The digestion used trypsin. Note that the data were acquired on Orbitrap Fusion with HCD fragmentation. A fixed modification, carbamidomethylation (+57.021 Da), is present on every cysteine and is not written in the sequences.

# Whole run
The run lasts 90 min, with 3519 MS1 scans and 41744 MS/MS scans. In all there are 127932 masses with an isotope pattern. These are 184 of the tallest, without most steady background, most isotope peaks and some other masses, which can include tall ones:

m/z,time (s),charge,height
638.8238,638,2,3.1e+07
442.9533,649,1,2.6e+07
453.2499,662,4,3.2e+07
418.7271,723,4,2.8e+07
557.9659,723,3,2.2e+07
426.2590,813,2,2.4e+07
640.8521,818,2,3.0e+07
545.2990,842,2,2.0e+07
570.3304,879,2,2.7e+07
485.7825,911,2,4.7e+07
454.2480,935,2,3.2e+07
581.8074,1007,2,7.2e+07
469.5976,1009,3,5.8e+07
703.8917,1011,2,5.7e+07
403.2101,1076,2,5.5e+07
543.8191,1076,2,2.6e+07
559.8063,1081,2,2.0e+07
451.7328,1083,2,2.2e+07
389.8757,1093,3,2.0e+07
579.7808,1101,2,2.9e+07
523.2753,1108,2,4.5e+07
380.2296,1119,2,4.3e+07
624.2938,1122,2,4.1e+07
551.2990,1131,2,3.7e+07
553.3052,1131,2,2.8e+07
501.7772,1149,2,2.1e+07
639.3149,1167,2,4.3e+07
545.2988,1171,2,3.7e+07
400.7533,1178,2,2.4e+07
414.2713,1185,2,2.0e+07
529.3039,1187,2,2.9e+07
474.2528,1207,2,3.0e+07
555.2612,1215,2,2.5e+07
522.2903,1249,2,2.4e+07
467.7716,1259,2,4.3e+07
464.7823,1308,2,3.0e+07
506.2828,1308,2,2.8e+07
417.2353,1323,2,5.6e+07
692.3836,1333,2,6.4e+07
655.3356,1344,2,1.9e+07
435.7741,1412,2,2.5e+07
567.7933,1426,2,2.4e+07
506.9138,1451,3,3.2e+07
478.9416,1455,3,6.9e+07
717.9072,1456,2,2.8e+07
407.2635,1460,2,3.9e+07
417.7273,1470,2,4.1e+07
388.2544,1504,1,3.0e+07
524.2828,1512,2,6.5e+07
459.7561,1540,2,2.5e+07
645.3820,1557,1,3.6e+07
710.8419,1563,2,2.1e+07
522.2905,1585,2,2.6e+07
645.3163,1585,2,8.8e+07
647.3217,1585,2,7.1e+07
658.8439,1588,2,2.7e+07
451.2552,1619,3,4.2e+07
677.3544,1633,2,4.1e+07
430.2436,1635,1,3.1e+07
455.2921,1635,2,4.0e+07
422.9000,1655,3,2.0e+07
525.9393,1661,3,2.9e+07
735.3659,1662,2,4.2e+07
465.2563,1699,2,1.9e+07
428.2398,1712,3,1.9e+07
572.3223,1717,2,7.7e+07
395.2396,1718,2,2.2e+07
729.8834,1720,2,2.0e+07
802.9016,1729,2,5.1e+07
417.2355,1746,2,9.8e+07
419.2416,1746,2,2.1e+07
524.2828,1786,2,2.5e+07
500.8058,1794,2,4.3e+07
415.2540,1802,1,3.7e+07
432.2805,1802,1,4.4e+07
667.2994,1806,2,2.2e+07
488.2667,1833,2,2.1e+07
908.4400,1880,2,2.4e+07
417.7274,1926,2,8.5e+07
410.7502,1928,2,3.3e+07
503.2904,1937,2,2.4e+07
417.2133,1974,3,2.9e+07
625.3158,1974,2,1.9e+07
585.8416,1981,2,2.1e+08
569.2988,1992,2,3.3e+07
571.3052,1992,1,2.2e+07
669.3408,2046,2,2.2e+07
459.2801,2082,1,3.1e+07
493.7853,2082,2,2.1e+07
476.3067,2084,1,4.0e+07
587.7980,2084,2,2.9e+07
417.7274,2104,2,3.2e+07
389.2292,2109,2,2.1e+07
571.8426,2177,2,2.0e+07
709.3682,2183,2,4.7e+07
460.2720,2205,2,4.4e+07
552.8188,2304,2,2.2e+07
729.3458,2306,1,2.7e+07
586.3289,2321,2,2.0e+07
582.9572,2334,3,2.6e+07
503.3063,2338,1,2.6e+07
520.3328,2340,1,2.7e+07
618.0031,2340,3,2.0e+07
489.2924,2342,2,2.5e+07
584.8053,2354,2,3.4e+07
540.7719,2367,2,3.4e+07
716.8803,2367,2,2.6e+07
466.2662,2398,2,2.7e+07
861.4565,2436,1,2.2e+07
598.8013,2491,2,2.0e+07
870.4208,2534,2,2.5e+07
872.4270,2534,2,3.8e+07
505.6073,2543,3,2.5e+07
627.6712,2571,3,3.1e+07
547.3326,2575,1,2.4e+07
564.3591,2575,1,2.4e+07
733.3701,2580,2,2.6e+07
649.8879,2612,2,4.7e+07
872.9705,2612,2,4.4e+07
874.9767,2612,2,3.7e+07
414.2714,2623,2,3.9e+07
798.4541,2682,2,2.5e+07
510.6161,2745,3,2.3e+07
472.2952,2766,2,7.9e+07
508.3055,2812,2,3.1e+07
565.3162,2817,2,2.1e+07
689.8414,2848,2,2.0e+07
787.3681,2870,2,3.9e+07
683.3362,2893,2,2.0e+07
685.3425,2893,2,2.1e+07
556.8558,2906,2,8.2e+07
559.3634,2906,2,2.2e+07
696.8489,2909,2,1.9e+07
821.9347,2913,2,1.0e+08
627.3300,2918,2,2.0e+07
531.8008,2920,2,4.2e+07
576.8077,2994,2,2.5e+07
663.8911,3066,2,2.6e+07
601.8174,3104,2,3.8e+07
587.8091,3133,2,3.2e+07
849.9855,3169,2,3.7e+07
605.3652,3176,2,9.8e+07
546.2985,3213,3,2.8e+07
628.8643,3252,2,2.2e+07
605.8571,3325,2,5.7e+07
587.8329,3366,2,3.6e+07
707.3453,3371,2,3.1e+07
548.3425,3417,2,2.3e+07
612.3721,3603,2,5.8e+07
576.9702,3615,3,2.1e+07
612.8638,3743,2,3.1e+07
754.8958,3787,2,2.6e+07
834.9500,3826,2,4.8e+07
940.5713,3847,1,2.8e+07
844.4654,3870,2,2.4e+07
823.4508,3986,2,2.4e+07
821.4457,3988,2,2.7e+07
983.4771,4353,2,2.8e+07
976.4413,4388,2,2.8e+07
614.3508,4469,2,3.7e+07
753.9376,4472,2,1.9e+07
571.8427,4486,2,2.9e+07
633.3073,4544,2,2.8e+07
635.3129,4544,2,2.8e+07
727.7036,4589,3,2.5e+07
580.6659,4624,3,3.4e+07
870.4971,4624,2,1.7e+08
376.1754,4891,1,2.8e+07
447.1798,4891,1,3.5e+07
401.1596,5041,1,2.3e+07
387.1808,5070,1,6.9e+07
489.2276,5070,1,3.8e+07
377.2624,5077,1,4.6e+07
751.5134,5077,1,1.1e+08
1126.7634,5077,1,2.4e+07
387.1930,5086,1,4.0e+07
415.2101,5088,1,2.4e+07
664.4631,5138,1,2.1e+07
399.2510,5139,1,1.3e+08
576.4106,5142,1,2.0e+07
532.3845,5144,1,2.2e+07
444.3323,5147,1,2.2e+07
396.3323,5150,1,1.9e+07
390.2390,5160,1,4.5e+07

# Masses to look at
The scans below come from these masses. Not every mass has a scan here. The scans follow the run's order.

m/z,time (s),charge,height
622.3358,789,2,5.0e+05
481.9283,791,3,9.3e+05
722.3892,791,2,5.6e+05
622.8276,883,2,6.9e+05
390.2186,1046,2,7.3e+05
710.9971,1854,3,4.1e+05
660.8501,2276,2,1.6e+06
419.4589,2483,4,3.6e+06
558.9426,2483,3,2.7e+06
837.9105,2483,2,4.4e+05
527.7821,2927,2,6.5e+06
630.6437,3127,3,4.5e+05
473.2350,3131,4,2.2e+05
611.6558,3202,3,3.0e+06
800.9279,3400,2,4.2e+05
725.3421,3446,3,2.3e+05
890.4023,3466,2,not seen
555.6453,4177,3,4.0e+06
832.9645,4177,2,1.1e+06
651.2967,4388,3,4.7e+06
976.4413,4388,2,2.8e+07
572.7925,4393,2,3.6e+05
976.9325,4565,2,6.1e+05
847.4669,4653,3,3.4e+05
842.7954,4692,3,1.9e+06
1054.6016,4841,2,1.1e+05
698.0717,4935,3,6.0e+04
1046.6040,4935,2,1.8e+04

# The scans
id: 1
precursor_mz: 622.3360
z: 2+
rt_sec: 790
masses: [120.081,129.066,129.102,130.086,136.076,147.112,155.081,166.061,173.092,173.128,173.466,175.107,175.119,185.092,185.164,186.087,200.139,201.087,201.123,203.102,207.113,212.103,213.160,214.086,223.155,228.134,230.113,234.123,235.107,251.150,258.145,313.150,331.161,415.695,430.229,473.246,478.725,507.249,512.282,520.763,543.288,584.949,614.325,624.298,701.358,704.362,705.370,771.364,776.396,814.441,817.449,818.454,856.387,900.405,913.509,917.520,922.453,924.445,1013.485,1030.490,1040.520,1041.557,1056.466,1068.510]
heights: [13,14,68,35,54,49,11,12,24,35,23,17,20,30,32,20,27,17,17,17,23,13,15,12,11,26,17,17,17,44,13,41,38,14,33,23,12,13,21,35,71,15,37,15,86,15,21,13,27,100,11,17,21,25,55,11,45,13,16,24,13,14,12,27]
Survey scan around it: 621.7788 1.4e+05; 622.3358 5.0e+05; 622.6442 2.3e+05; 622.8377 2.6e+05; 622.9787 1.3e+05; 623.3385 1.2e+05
Best candidate: TTQVLSAPNGQK
Chance of being right: 99%
Labelled peaks:
y1-H2O 129.102
y1-NH3 130.086
y1 147.112
a2 175.107
b2-H2O 185.092
b2 203.102
y2-NH3 258.145
b3-H2O 313.150
b3 331.161
b4 430.229
y10-H2O^2+ 512.282
y5 543.288
y6 614.325
y7 701.358
y8 814.441
y9 913.509

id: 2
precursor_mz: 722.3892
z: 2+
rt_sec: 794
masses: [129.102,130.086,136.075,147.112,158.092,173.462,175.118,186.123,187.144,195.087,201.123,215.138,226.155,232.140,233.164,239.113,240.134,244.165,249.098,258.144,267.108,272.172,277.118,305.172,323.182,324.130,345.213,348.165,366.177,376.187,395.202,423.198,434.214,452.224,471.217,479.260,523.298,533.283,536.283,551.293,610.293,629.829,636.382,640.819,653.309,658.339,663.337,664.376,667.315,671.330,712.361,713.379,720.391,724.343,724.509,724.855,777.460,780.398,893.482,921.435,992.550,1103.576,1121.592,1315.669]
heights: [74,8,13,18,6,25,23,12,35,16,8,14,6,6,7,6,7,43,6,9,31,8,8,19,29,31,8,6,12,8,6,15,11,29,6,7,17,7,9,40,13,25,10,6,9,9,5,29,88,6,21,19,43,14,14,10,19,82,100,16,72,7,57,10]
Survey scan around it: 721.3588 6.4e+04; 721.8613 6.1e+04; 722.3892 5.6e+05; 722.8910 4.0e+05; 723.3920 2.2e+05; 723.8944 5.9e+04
Best candidate: KGHEVIIGGGTYGR
Chance of being right: 99%
Labelled peaks:
Imm-Y 136.075
y1-NH3 158.092
y1 175.118
b2 186.123
internal GH 195.087
y2 232.140
internal HE-CO 239.113
internal HE-H2O 249.098
internal HE 267.108
b3-H2O 305.172
b3 323.182
internal GHE 324.130
internal HEV-H2O 348.165
internal HEV 366.177
y3 395.202
internal GHEV 423.198
b4-H2O 434.214
b4 452.224
internal HEVI 479.260
a5 523.298
b5-H2O 533.283
b5 551.293
y6 610.293
y12^2+ 629.829
a6 636.382
y13^2+ 658.339
b6 664.376
y7 667.315
precursor-H2O^2+ 713.379
b7 777.460
y8 780.398
y9 893.482
y10 992.550
y11-H2O 1103.576
y11 1121.592
y13 1315.669

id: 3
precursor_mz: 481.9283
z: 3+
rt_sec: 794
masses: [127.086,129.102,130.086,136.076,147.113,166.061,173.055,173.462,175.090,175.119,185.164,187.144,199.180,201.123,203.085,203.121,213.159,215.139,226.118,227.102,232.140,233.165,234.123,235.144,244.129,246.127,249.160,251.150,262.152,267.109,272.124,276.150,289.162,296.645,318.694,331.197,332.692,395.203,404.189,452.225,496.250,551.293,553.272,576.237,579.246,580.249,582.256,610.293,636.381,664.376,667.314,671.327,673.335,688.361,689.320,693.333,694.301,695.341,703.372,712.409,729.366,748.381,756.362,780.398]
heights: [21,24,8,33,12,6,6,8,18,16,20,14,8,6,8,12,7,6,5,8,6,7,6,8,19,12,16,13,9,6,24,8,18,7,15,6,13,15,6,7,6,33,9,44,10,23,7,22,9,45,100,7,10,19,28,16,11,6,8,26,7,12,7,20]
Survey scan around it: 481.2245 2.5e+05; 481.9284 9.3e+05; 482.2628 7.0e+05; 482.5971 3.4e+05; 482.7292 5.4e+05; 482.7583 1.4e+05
The same neutral mass as scan 2, at another charge and at about the same time. Recurring here: scan 2's b5, b6, y1, y2, y3, y6, y7 and y8.
Best candidate: KGHEVIIGGGTYGR
Chance of being right: 99%
Labelled peaks:
Imm-Y 136.076
y1 175.119
y2 232.140
b5^2+ 276.150
y6-H2O^2+ 296.645
b6^2+ 332.692
y3 395.203
b4 452.225
y4 496.250
b5 551.293
y5 553.272
y6 610.293
a6 636.381
b6 664.376
y7 667.314
y8 780.398

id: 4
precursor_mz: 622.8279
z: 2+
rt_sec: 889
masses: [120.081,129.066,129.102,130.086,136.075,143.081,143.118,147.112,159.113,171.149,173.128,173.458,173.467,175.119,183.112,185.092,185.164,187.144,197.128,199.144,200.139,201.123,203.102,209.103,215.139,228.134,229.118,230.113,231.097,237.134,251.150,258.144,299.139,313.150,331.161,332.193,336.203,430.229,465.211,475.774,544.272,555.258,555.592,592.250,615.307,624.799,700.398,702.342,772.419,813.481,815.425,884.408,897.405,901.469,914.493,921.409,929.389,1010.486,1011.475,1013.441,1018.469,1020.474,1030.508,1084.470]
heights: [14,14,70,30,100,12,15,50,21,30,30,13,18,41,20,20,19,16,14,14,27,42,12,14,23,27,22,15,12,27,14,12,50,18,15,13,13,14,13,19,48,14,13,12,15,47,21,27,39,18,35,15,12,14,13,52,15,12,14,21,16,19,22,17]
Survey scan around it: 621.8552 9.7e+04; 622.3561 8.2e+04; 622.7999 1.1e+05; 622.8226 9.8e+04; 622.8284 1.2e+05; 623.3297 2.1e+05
Compared with scan 1, the neutral mass is about 0.98 Da heavier. Shared peaks include scan 1's b2, b3, b4 and y1. Moved by the same mass: scan 1's y5 to 544.272, y6 to 615.307, y7 to 702.342, y8 to 815.425, y9 to 914.493.
Best candidate: TTQVLSAPN(+0.98)GQK
Chance of being right: 95%
Labelled peaks:
y1-H2O 129.102
y1-NH3 130.086
y1 147.112
b2-H2O 185.092
b2 203.102
y2-NH3 258.144
b3-H2O 313.150
b3 331.161
y3 332.193
b4 430.229
y5 544.272
y6 615.307
y7 702.342
y8 815.425
y9 914.493

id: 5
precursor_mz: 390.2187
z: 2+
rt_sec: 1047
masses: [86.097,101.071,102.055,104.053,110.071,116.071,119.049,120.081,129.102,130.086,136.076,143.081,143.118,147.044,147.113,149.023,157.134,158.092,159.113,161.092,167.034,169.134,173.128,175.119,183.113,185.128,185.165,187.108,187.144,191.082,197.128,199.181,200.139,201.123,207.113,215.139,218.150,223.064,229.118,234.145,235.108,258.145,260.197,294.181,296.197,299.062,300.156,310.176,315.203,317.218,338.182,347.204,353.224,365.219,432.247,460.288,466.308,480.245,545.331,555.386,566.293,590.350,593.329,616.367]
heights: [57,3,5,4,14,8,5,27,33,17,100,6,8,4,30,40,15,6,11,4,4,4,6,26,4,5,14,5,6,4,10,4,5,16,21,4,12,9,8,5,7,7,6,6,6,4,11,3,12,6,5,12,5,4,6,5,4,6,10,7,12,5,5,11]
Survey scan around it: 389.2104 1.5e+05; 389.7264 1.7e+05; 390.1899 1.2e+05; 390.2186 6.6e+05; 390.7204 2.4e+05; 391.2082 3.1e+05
Best candidate: YAIDVAK
Chance of being right: 95%
Labelled peaks:
Imm-L/I 86.097
y1-H2O 129.102
y1-NH3 130.086
Imm-Y 136.076
y1 147.113
y2-H2O 200.139
y2-NH3 201.123
a2 207.113
y2 218.150
b2 235.108
internal AID 300.156
y3 317.218
y4 432.247
y5 545.331
y6 616.367

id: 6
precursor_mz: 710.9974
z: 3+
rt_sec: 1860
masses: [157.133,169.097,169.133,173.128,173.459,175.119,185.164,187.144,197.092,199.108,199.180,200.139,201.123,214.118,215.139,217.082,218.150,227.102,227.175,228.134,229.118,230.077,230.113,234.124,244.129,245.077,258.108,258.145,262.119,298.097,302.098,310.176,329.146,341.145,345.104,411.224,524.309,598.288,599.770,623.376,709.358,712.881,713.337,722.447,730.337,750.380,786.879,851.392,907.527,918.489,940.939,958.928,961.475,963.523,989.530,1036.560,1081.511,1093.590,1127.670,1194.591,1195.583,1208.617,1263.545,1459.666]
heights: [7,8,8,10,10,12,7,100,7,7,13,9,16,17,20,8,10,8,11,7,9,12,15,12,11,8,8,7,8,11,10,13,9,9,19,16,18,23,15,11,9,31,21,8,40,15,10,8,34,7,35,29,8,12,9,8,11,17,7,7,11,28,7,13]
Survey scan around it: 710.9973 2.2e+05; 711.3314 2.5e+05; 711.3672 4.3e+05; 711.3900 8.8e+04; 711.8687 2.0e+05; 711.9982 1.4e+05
Best candidate: TIDNDLPVTDHCPGYGSAAK
Chance of being right: 90%
Labelled peaks:
a2 187.144
y2-H2O 200.139
y2-NH3 201.123
b2 215.139
y2 218.150
internal SAA 230.113
internal DND 345.104
y14^2+ 730.337
y8 750.380
y15^2+ 786.879
y18^2+ 958.928
y12 1263.545
y14 1459.666

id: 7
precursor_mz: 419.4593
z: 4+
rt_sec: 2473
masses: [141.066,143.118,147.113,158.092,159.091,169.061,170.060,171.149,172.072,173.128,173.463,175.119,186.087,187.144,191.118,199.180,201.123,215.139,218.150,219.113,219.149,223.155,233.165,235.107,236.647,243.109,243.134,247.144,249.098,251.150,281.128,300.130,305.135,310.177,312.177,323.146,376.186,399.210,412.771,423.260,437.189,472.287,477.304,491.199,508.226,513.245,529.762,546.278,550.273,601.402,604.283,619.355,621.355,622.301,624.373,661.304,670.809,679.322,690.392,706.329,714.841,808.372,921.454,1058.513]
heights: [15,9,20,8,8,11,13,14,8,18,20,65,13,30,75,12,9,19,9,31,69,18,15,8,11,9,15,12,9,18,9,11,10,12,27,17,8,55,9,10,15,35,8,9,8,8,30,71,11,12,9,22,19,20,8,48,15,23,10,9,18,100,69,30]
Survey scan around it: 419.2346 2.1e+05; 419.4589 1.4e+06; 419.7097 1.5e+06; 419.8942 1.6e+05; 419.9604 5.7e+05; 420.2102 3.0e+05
Best candidate: VFANGQHLFDFSHR
Chance of being right: 99%
Labelled peaks:
y1-NH3 158.092
internal NG 172.072
y1 175.119
internal AN 186.087
internal FA-CO 191.118
internal FA 219.113
a2 219.149
internal HL-CO 223.155
internal FS 235.107
internal ANG 243.109
b2 247.144
internal HL 251.150
internal NGQ 300.130
y2 312.177
internal GQH 323.146
internal LFD 376.186
y3 399.210
internal NGQH 437.189
internal HLFD 513.245
y8^2+ 529.762
y4 546.278
y10^2+ 622.301
y5 661.304
y11-NH3^2+ 670.809
y11^2+ 679.322
y12-NH3^2+ 706.329
y12^2+ 714.841
y6 808.372
y7 921.454
y8 1058.513

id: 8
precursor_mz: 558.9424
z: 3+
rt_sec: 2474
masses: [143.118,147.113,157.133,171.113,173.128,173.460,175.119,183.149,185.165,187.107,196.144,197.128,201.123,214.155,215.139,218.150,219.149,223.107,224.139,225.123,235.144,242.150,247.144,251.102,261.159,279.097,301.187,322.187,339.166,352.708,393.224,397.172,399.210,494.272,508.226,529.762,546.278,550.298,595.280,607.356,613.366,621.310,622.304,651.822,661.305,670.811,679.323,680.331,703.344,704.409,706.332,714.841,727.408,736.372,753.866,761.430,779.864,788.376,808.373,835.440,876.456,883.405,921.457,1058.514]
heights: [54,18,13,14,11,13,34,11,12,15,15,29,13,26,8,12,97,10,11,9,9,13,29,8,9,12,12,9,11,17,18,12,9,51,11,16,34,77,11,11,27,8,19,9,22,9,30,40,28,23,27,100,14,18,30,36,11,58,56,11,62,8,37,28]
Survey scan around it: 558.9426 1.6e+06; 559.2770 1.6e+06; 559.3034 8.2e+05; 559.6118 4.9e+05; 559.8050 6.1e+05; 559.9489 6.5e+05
Same neutral mass as scan 7, at another charge and at about the same time. Recurring here: that scan's y5, y6, y7, y8, y8^2+, y10^2+, y11^2+ and y12^2+.
Best candidate: VFANGQHLFDFSHR
Chance of being right: 99%
Labelled peaks:
y1 175.119
a2 219.149
b2 247.144
internal LF 261.159
y3 399.210
y8^2+ 529.762
y4 546.278
y10^2+ 622.304
y5 661.305
y11-NH3^2+ 670.811
y11^2+ 679.323
y12-NH3^2+ 706.332
y12^2+ 714.841
y13-NH3^2+ 779.864
y13^2+ 788.376
y6 808.373
y7 921.457
y8 1058.514

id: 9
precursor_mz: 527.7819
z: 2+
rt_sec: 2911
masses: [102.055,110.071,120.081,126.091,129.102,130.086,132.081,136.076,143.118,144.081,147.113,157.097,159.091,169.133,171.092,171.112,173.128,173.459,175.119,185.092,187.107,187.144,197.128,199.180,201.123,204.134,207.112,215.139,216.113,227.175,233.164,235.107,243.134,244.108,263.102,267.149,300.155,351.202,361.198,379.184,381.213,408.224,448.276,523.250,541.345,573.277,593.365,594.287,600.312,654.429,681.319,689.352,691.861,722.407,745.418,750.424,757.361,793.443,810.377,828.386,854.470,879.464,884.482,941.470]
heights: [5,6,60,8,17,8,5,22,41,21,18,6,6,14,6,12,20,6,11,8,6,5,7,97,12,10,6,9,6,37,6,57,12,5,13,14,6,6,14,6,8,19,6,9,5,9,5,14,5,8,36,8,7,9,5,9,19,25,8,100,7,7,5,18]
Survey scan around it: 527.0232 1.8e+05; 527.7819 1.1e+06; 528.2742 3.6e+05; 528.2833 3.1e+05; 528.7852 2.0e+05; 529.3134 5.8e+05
Best candidate: ILFSADGFGK
Chance of being right: 99%
Labelled peaks:
Imm-F 120.081
y1-H2O 129.102
y1-NH3 130.086
y1 147.113
y2-NH3 187.107
a2 199.180
y2 204.134
internal FS-CO 207.112
b2 227.175
internal FS 235.107
y3 351.202
y4 408.224
y5 523.250
y6 594.287
y7 681.319
y8-H2O 810.377
y8 828.386
y9 941.470

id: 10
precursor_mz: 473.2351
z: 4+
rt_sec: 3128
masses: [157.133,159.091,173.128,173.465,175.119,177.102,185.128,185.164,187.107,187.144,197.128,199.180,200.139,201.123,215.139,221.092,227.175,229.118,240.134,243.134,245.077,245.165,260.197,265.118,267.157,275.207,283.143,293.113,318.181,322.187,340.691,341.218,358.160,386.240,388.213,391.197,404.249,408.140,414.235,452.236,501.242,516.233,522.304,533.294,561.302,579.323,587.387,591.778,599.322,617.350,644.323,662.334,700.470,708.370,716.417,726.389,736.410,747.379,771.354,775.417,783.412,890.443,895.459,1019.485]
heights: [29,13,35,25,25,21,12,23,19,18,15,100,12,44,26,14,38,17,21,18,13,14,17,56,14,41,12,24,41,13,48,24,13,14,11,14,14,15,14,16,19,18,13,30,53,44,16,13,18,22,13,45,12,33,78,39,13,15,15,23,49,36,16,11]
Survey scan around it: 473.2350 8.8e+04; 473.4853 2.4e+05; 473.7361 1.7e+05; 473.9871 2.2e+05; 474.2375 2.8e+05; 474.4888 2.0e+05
Best candidate: GLKDFFYEDLEEEKK
Chance of being right: 99%
Labelled peaks:
y2 275.207
internal EDL 358.160
y3-H2O 386.240
y6^2+ 388.213
internal KDF 391.197
y3 404.249
internal YED 408.140
b4 414.235
y8-H2O^2+ 501.242
y4 533.294
b5 561.302
y9^2+ 591.778
y5-H2O 644.323
y5 662.334
b6 708.370
y6 775.417
y7 890.443
y8 1019.485

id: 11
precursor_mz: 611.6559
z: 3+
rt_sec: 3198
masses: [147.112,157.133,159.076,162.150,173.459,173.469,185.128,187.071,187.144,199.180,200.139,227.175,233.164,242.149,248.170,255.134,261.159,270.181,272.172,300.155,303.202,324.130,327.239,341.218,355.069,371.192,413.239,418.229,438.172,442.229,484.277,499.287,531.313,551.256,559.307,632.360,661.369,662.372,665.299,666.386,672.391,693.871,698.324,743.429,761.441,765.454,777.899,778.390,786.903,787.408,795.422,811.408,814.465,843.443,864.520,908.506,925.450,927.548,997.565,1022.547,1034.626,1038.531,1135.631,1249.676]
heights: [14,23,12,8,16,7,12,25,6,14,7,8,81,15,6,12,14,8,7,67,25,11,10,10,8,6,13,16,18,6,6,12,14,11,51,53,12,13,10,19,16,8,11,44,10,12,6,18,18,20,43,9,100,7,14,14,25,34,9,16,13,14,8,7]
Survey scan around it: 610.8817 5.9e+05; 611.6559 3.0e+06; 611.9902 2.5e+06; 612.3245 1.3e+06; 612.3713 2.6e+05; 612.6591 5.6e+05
Best candidate: unassigned

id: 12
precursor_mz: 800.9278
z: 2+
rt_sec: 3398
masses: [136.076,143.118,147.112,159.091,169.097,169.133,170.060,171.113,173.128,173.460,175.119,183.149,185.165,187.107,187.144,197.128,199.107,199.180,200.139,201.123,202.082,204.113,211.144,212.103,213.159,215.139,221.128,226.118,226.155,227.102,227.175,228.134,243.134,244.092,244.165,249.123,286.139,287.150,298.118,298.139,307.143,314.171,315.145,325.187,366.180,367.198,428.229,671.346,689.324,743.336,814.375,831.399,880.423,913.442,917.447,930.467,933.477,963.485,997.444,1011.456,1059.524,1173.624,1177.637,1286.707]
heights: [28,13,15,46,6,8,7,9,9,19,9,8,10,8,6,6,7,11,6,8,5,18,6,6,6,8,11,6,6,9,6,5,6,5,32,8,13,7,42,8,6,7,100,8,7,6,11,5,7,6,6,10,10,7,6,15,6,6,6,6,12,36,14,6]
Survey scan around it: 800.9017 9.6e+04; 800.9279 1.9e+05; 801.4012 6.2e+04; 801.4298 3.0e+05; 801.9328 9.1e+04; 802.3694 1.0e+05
Best candidate: WQIPLNSNYAAVPK
Chance of being right: 90%
Labelled peaks:
Imm-Y 136.076
internal AV-CO 143.118
y1 147.112
Imm-W 159.091
internal VP-CO 169.133
internal AV 171.113
internal IP-CO 183.149
internal VP 197.128
internal LN-CO 200.139
internal NS 202.082
internal IP 211.144
y2-H2O 226.155
internal LN 228.134
y2 244.165
a2 287.150
b2-NH3 298.118
b2 315.145
internal PLN 325.187
b3 428.229
internal PLNSNY 689.324
y9 963.485
y11 1173.624
y12 1286.707

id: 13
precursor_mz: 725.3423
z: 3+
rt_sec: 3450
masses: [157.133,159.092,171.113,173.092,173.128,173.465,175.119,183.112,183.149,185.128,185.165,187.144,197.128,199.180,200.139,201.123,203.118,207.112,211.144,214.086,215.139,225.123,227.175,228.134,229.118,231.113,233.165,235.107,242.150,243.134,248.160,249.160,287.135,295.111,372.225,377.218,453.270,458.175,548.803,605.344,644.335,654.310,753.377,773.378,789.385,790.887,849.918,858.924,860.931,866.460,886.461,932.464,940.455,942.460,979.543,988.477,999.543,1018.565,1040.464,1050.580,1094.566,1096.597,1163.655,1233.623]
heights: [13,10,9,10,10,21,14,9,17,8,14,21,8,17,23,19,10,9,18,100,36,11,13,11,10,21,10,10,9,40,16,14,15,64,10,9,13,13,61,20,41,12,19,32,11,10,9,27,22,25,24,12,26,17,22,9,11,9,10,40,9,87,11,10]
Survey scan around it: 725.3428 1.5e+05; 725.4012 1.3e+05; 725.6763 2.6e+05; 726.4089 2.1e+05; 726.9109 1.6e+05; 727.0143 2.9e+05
Best candidate: FM(+15.99)YPETSAHTFDVAAELTK
Chance of being right: 45%
Labelled peaks:
b2-CH4SO 231.113
y2 248.160
b2 295.111
b3 458.175
y16-H2O^2+ 849.918
y16^2+ 858.924
y17^2+ 940.455
y10 1094.566

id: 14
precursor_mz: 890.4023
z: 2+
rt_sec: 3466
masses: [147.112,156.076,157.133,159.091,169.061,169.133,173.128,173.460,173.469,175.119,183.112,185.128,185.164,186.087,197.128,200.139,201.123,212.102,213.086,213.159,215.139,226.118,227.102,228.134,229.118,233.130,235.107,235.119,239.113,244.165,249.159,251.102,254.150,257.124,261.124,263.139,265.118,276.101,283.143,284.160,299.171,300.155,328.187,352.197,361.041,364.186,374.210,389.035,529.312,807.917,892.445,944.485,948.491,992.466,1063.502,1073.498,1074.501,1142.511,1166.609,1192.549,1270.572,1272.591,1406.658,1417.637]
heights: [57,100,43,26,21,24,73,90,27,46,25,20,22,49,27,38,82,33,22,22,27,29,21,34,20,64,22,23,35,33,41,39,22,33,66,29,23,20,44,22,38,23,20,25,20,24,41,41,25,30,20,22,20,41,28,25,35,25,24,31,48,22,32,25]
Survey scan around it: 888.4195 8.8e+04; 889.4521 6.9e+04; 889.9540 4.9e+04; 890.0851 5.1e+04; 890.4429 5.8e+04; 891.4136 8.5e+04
Best candidate: not identified

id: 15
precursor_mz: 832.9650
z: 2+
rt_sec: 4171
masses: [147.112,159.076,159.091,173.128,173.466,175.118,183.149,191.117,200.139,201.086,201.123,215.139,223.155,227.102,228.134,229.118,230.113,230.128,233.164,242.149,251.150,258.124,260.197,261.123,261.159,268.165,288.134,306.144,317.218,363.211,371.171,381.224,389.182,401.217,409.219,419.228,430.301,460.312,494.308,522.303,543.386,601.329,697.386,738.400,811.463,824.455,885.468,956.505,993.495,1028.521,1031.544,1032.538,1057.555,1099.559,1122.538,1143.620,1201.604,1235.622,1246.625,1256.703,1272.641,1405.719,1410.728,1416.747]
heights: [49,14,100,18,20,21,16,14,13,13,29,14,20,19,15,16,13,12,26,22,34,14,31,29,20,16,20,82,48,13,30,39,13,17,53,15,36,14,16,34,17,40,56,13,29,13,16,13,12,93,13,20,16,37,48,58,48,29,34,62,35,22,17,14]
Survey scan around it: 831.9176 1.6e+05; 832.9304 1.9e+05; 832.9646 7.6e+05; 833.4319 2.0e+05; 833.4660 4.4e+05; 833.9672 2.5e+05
Best candidate: GTLHLNDELEILGIK
Chance of being right: 60%
Close rivals: GTLHLNEEVEIIGIK 40%
More than one sequence is compatible with the scan.
Labelled peaks (top candidate):
y1 147.112
b2 159.076
y2 260.197
y3 317.218
a4 381.224
b4 409.219
y4 430.301
a5 494.308
b5 522.303
y5 543.386
y12^2+ 697.386
precursor-NH3^2+ 824.455
b9 993.495
b10 1122.538
y10 1143.620
b11 1235.622
y11 1256.703
b13 1405.719
Looks chimeric with: SAFIFAPELNVEEAK, charge 2, m/z 832.93; its peaks: b3 306.144, b4 419.228, y9 1028.521, y10 1099.559, y11 1246.625

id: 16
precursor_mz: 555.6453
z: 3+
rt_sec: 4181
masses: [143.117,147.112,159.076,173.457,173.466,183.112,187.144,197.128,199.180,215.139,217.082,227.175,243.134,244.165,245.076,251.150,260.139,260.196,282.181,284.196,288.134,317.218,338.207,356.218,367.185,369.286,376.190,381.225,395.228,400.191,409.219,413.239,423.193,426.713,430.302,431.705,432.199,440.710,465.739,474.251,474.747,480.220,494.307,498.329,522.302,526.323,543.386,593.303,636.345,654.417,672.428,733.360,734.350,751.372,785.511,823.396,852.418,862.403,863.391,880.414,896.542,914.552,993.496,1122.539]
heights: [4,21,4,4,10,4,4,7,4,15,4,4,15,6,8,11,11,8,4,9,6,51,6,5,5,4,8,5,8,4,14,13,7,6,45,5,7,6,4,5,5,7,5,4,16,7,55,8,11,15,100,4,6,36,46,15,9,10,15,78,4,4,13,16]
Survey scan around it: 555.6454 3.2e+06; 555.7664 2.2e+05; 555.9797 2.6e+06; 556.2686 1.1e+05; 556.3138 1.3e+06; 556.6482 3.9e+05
Best candidate: GTLHLNDELEILGIK
Chance of being right: 99%
Labelled peaks:
y1 147.112
b2 159.076
internal TL-CO 187.144
internal TL-H2O 197.128
internal IL-CO 199.180
internal TL 215.139
internal DE-CO 217.082
internal IL 227.175
internal EL 243.134
a3 244.165
internal DE 245.076
internal LH 251.150
y2 260.196
internal ILG 284.196
y3 317.218
internal LEI-H2O 338.207
internal LEI 356.218
b7-H2O^2+ 367.185
b7^2+ 376.190
a4 381.225
b4 409.219
internal EILG 413.239
y4 430.302
b8-H2O^2+ 431.705
b8-NH3^2+ 432.199
b8^2+ 440.710
internal HLND 480.220
a5 494.307
b5 522.302
y5 543.386
b6 636.345
y6-H2O 654.417
y6 672.428
b7-H2O 733.360
b7-NH3 734.350
b7 751.372
y7 785.511
a8 852.418
b8-H2O 862.403
b8-NH3 863.391
b8 880.414
y8-H2O 896.542
y8 914.552
b9 993.496
b10 1122.539

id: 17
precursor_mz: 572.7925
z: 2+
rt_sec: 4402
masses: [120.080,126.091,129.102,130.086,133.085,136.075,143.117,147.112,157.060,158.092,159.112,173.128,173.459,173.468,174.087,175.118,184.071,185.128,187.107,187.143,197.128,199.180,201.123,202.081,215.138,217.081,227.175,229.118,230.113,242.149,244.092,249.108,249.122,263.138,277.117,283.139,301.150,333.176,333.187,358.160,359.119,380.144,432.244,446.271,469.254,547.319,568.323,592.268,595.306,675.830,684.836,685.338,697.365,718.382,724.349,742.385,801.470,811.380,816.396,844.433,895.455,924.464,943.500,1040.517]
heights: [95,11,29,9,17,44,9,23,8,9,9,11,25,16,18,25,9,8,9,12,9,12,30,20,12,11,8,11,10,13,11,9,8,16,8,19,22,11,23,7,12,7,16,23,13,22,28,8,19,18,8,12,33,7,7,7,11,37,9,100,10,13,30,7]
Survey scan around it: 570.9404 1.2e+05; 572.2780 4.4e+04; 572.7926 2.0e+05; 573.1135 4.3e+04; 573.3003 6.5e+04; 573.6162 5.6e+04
Best candidate: NSVFEVFFR
Chance of being right: 99%
Labelled peaks:
Imm-F 120.080
y1-NH3 158.092
a2 174.087
y1 175.118
b2-H2O 184.071
b2 202.081
b3-H2O 283.139
b3 301.150
y3 469.254
y4 568.323
y5 697.365
y6 844.433
y7 943.500

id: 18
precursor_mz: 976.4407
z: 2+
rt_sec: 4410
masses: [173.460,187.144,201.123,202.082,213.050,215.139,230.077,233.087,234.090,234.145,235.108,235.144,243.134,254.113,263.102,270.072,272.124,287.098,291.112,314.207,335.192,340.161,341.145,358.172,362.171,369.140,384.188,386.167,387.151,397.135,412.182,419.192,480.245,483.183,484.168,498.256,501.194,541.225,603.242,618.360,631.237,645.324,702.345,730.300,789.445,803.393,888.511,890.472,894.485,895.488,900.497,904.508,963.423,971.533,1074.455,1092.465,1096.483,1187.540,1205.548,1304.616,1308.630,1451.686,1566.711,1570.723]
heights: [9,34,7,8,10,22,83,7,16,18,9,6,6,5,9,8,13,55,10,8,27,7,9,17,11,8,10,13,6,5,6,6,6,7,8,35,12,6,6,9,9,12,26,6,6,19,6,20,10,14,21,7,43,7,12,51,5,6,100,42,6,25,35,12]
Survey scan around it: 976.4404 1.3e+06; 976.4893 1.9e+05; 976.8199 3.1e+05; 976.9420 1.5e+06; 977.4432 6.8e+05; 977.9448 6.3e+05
Best candidate: NDGVDFVLECTGFYTSK
Chance of being right: 99%
Labelled peaks:
a2 202.082
b2-NH3 213.050
internal LE-CO 215.139
b2 230.077
y2 234.145
internal DF-CO 235.108
internal LE 243.134
internal DF 263.102
b3-NH3 270.072
internal DGV 272.124
b3 287.098
y3 335.192
a4 358.172
internal VDF 362.171
b4-NH3 369.140
b4 386.167
internal DGVD 387.151
internal GVDF 419.192
y4-H2O 480.245
b5-H2O 483.183
b5-NH3 484.168
y4 498.256
b5 501.194
b6-NH3 631.237
y5 645.324
y6 702.345
b7-NH3 730.300
y7 803.393
y8 963.423
y9-H2O 1074.455
y9 1092.465
y10-H2O 1187.540
y10 1205.548
y11 1304.616
y12 1451.686
y13 1566.711

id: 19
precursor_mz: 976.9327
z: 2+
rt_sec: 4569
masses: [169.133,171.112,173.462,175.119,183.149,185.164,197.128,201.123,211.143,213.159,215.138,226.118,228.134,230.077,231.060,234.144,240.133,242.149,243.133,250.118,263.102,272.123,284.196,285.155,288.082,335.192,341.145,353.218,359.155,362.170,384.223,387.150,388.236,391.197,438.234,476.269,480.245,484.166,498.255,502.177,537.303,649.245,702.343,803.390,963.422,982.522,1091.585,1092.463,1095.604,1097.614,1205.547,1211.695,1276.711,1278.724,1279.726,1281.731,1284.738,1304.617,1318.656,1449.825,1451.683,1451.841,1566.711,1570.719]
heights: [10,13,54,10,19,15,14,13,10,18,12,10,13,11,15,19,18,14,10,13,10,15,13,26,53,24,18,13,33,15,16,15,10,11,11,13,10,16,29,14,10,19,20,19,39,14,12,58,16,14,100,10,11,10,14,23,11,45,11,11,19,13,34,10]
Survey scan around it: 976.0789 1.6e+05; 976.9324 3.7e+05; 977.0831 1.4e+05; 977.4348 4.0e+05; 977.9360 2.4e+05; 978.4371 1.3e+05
Compared with scan 18, the neutral mass is about 0.98 Da heavier. The peaks in common include scan 18's y6, y7, y8, y9, y10, y11, y12 and y13. Moved by the same mass: scan 18's b2 to 231.060, b3 to 288.082, b4 to 387.150, b5 to 502.177.
Best candidate: N(+0.98)DGVDFVLECTGFYTSK
Chance of being right: 98%
Labelled peaks:
internal VL-CO 185.164
internal VL 213.159
internal LE-CO 215.138
b2 231.060
y2 234.144
internal LE 243.133
internal DF 263.102
internal DGV 272.123
b3 288.082
y3 335.192
a4 359.155
internal VDF 362.170
b4 387.150
y4-H2O 480.245
b5-H2O 484.166
y4 498.255
b5 502.177
b6 649.245
y6 702.343
y7 803.390
y8 963.422
y9 1092.463
y10 1205.547
y11 1304.617
y12 1451.683
y13 1566.711

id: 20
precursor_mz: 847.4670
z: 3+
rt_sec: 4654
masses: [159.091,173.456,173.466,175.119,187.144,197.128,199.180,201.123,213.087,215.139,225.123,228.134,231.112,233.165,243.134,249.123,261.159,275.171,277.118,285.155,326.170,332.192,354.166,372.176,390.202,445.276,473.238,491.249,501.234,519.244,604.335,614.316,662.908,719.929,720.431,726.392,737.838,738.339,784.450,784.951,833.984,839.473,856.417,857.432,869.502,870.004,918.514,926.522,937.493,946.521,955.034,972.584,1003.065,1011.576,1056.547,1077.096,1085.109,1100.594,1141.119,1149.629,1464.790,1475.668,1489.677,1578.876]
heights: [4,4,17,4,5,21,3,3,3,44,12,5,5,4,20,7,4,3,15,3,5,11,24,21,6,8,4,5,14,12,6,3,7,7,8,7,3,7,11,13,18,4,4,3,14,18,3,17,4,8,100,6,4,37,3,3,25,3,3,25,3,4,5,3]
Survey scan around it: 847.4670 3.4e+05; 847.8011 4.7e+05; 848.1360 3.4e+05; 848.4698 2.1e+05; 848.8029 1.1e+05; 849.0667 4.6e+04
Best candidate: unknown

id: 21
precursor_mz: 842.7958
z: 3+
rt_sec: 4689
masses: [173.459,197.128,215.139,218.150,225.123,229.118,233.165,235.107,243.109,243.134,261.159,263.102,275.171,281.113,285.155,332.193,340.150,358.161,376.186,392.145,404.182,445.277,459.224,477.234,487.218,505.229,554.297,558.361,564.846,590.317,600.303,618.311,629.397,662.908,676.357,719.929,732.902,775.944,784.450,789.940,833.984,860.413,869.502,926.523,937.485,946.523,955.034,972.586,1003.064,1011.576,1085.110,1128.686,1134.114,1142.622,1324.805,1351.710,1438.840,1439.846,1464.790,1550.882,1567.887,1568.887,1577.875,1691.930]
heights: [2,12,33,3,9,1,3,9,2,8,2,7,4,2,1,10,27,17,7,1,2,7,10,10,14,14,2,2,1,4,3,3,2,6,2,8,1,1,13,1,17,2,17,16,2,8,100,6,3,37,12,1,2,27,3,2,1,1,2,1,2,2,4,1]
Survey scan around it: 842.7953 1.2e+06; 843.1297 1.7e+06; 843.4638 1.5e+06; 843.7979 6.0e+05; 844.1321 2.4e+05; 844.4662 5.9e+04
Best candidate: EIDFLGNAVENPVRPFVAILGGAK
Chance of being right: 99%
Labelled peaks:
internal PV 197.128
a2 215.139
y2 218.150
b2-H2O 225.123
internal ID 229.118
internal FL-CO 233.165
internal DF-CO 235.107
internal GNA 243.109
b2 243.134
internal FL 261.159
internal DF 263.102
y3 275.171
internal LGN 285.155
y4 332.193
b3-H2O 340.150
b3 358.161
internal IDF 376.186
y5 445.277
a4 477.234
b4-H2O 487.218
b4 505.229
y6 558.361
y11^2+ 564.846
a5 590.317
b5-H2O 600.303
b5 618.311
y7 629.397
y13^2+ 662.908
y14^2+ 719.929
y15-NH3^2+ 775.944
y15^2+ 784.450
y16^2+ 833.984
b8 860.413
y17^2+ 869.502
y18^2+ 926.523
y19-NH3^2+ 946.523
y19^2+ 955.034
y10 972.586
y20-NH3^2+ 1003.064
y20^2+ 1011.576
y21^2+ 1085.110
y11 1128.686
y22-NH3^2+ 1134.114
y22^2+ 1142.622
y13 1324.805
y14 1438.840
y14 iso1 1439.846
y15 1567.887
y15 iso1 1568.887

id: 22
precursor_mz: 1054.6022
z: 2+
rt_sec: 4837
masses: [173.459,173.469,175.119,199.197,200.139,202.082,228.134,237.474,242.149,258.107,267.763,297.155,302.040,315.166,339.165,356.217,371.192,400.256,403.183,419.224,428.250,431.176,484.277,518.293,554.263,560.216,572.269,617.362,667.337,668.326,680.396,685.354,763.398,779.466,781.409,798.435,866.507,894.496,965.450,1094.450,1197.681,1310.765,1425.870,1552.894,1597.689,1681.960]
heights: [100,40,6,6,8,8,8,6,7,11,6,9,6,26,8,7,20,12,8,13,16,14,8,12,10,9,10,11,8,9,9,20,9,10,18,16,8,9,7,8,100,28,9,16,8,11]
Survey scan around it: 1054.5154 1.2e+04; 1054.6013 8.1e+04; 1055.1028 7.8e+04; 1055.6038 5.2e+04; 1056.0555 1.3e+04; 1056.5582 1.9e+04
Best candidate: none found

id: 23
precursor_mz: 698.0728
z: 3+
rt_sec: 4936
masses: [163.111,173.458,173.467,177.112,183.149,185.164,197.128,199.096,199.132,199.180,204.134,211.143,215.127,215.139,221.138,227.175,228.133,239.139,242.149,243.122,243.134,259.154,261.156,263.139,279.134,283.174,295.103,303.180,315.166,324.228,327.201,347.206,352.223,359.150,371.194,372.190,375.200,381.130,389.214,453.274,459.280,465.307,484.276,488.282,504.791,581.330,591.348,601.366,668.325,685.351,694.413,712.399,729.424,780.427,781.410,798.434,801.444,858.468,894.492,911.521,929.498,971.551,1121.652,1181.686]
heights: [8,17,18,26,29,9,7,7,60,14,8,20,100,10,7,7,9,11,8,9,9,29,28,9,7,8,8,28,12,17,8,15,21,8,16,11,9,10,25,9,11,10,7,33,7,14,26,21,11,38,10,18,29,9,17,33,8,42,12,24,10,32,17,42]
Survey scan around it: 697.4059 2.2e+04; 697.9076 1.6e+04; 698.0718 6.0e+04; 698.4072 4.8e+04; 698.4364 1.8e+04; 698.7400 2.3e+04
Best candidate: ISNIQEILPLLEQIVQGGK
Chance of being right: 99%
Labelled peaks:
internal LP-CO 183.149
internal IL-CO 199.180
y2 204.134
internal LP 211.143
internal EI-CO 215.139
internal IL 227.175
internal NI 228.133
internal IQ 242.149
internal EI 243.134
y3 261.156
b3 315.166
internal ILP 324.228
internal IQE 371.194
y4-NH3 372.190
y4 389.214
internal IQEI 484.276
y5 488.282
internal PLLEQ 581.330
y11^2+ 591.348
y6 601.366
b6-NH3 668.325
b6 685.351
internal PLLEQI 694.413
y7-NH3 712.399
y7 729.424
b7-H2O 780.427
b7-NH3 781.410
b7 798.434
y8 858.468
b8-NH3 894.492
b8 911.521
y9 971.551
b10 1121.652
y11 1181.686

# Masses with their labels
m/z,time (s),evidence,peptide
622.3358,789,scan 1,TTQVLSAPNGQK
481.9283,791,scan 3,KGHEVIIGGGTYGR
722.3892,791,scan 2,KGHEVIIGGGTYGR
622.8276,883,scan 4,TTQVLSAPN(+0.98)GQK
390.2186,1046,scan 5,YAIDVAK
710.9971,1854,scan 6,TIDNDLPVTDHCPGYGSAAK
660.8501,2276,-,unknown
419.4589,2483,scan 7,VFANGQHLFDFSHR
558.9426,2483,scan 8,VFANGQHLFDFSHR
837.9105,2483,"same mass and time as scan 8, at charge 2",VFANGQHLFDFSHR
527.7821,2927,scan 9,ILFSADGFGK
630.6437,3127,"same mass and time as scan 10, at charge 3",GLKDFFYEDLEEEKK
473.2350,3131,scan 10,GLKDFFYEDLEEEKK
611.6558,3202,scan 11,unknown
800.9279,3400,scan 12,WQIPLNSNYAAVPK
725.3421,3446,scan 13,FM(+15.99)YPETSAHTFDVAAELTK (only a guess)
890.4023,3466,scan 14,unknown
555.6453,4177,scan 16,GTLHLNDELEILGIK
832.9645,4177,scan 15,GTLHLNDELEILGIK (uncertain)
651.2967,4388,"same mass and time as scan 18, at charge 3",NDGVDFVLECTGFYTSK
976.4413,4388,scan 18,NDGVDFVLECTGFYTSK
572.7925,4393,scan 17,NSVFEVFFR
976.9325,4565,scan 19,N(+0.98)DGVDFVLECTGFYTSK
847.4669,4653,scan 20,unknown
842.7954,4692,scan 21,EIDFLGNAVENPVRPFVAILGGAK
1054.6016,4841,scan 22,unknown
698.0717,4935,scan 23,ISNIQEILPLLEQIVQGGK
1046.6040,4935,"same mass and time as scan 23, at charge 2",ISNIQEILPLLEQIVQGGK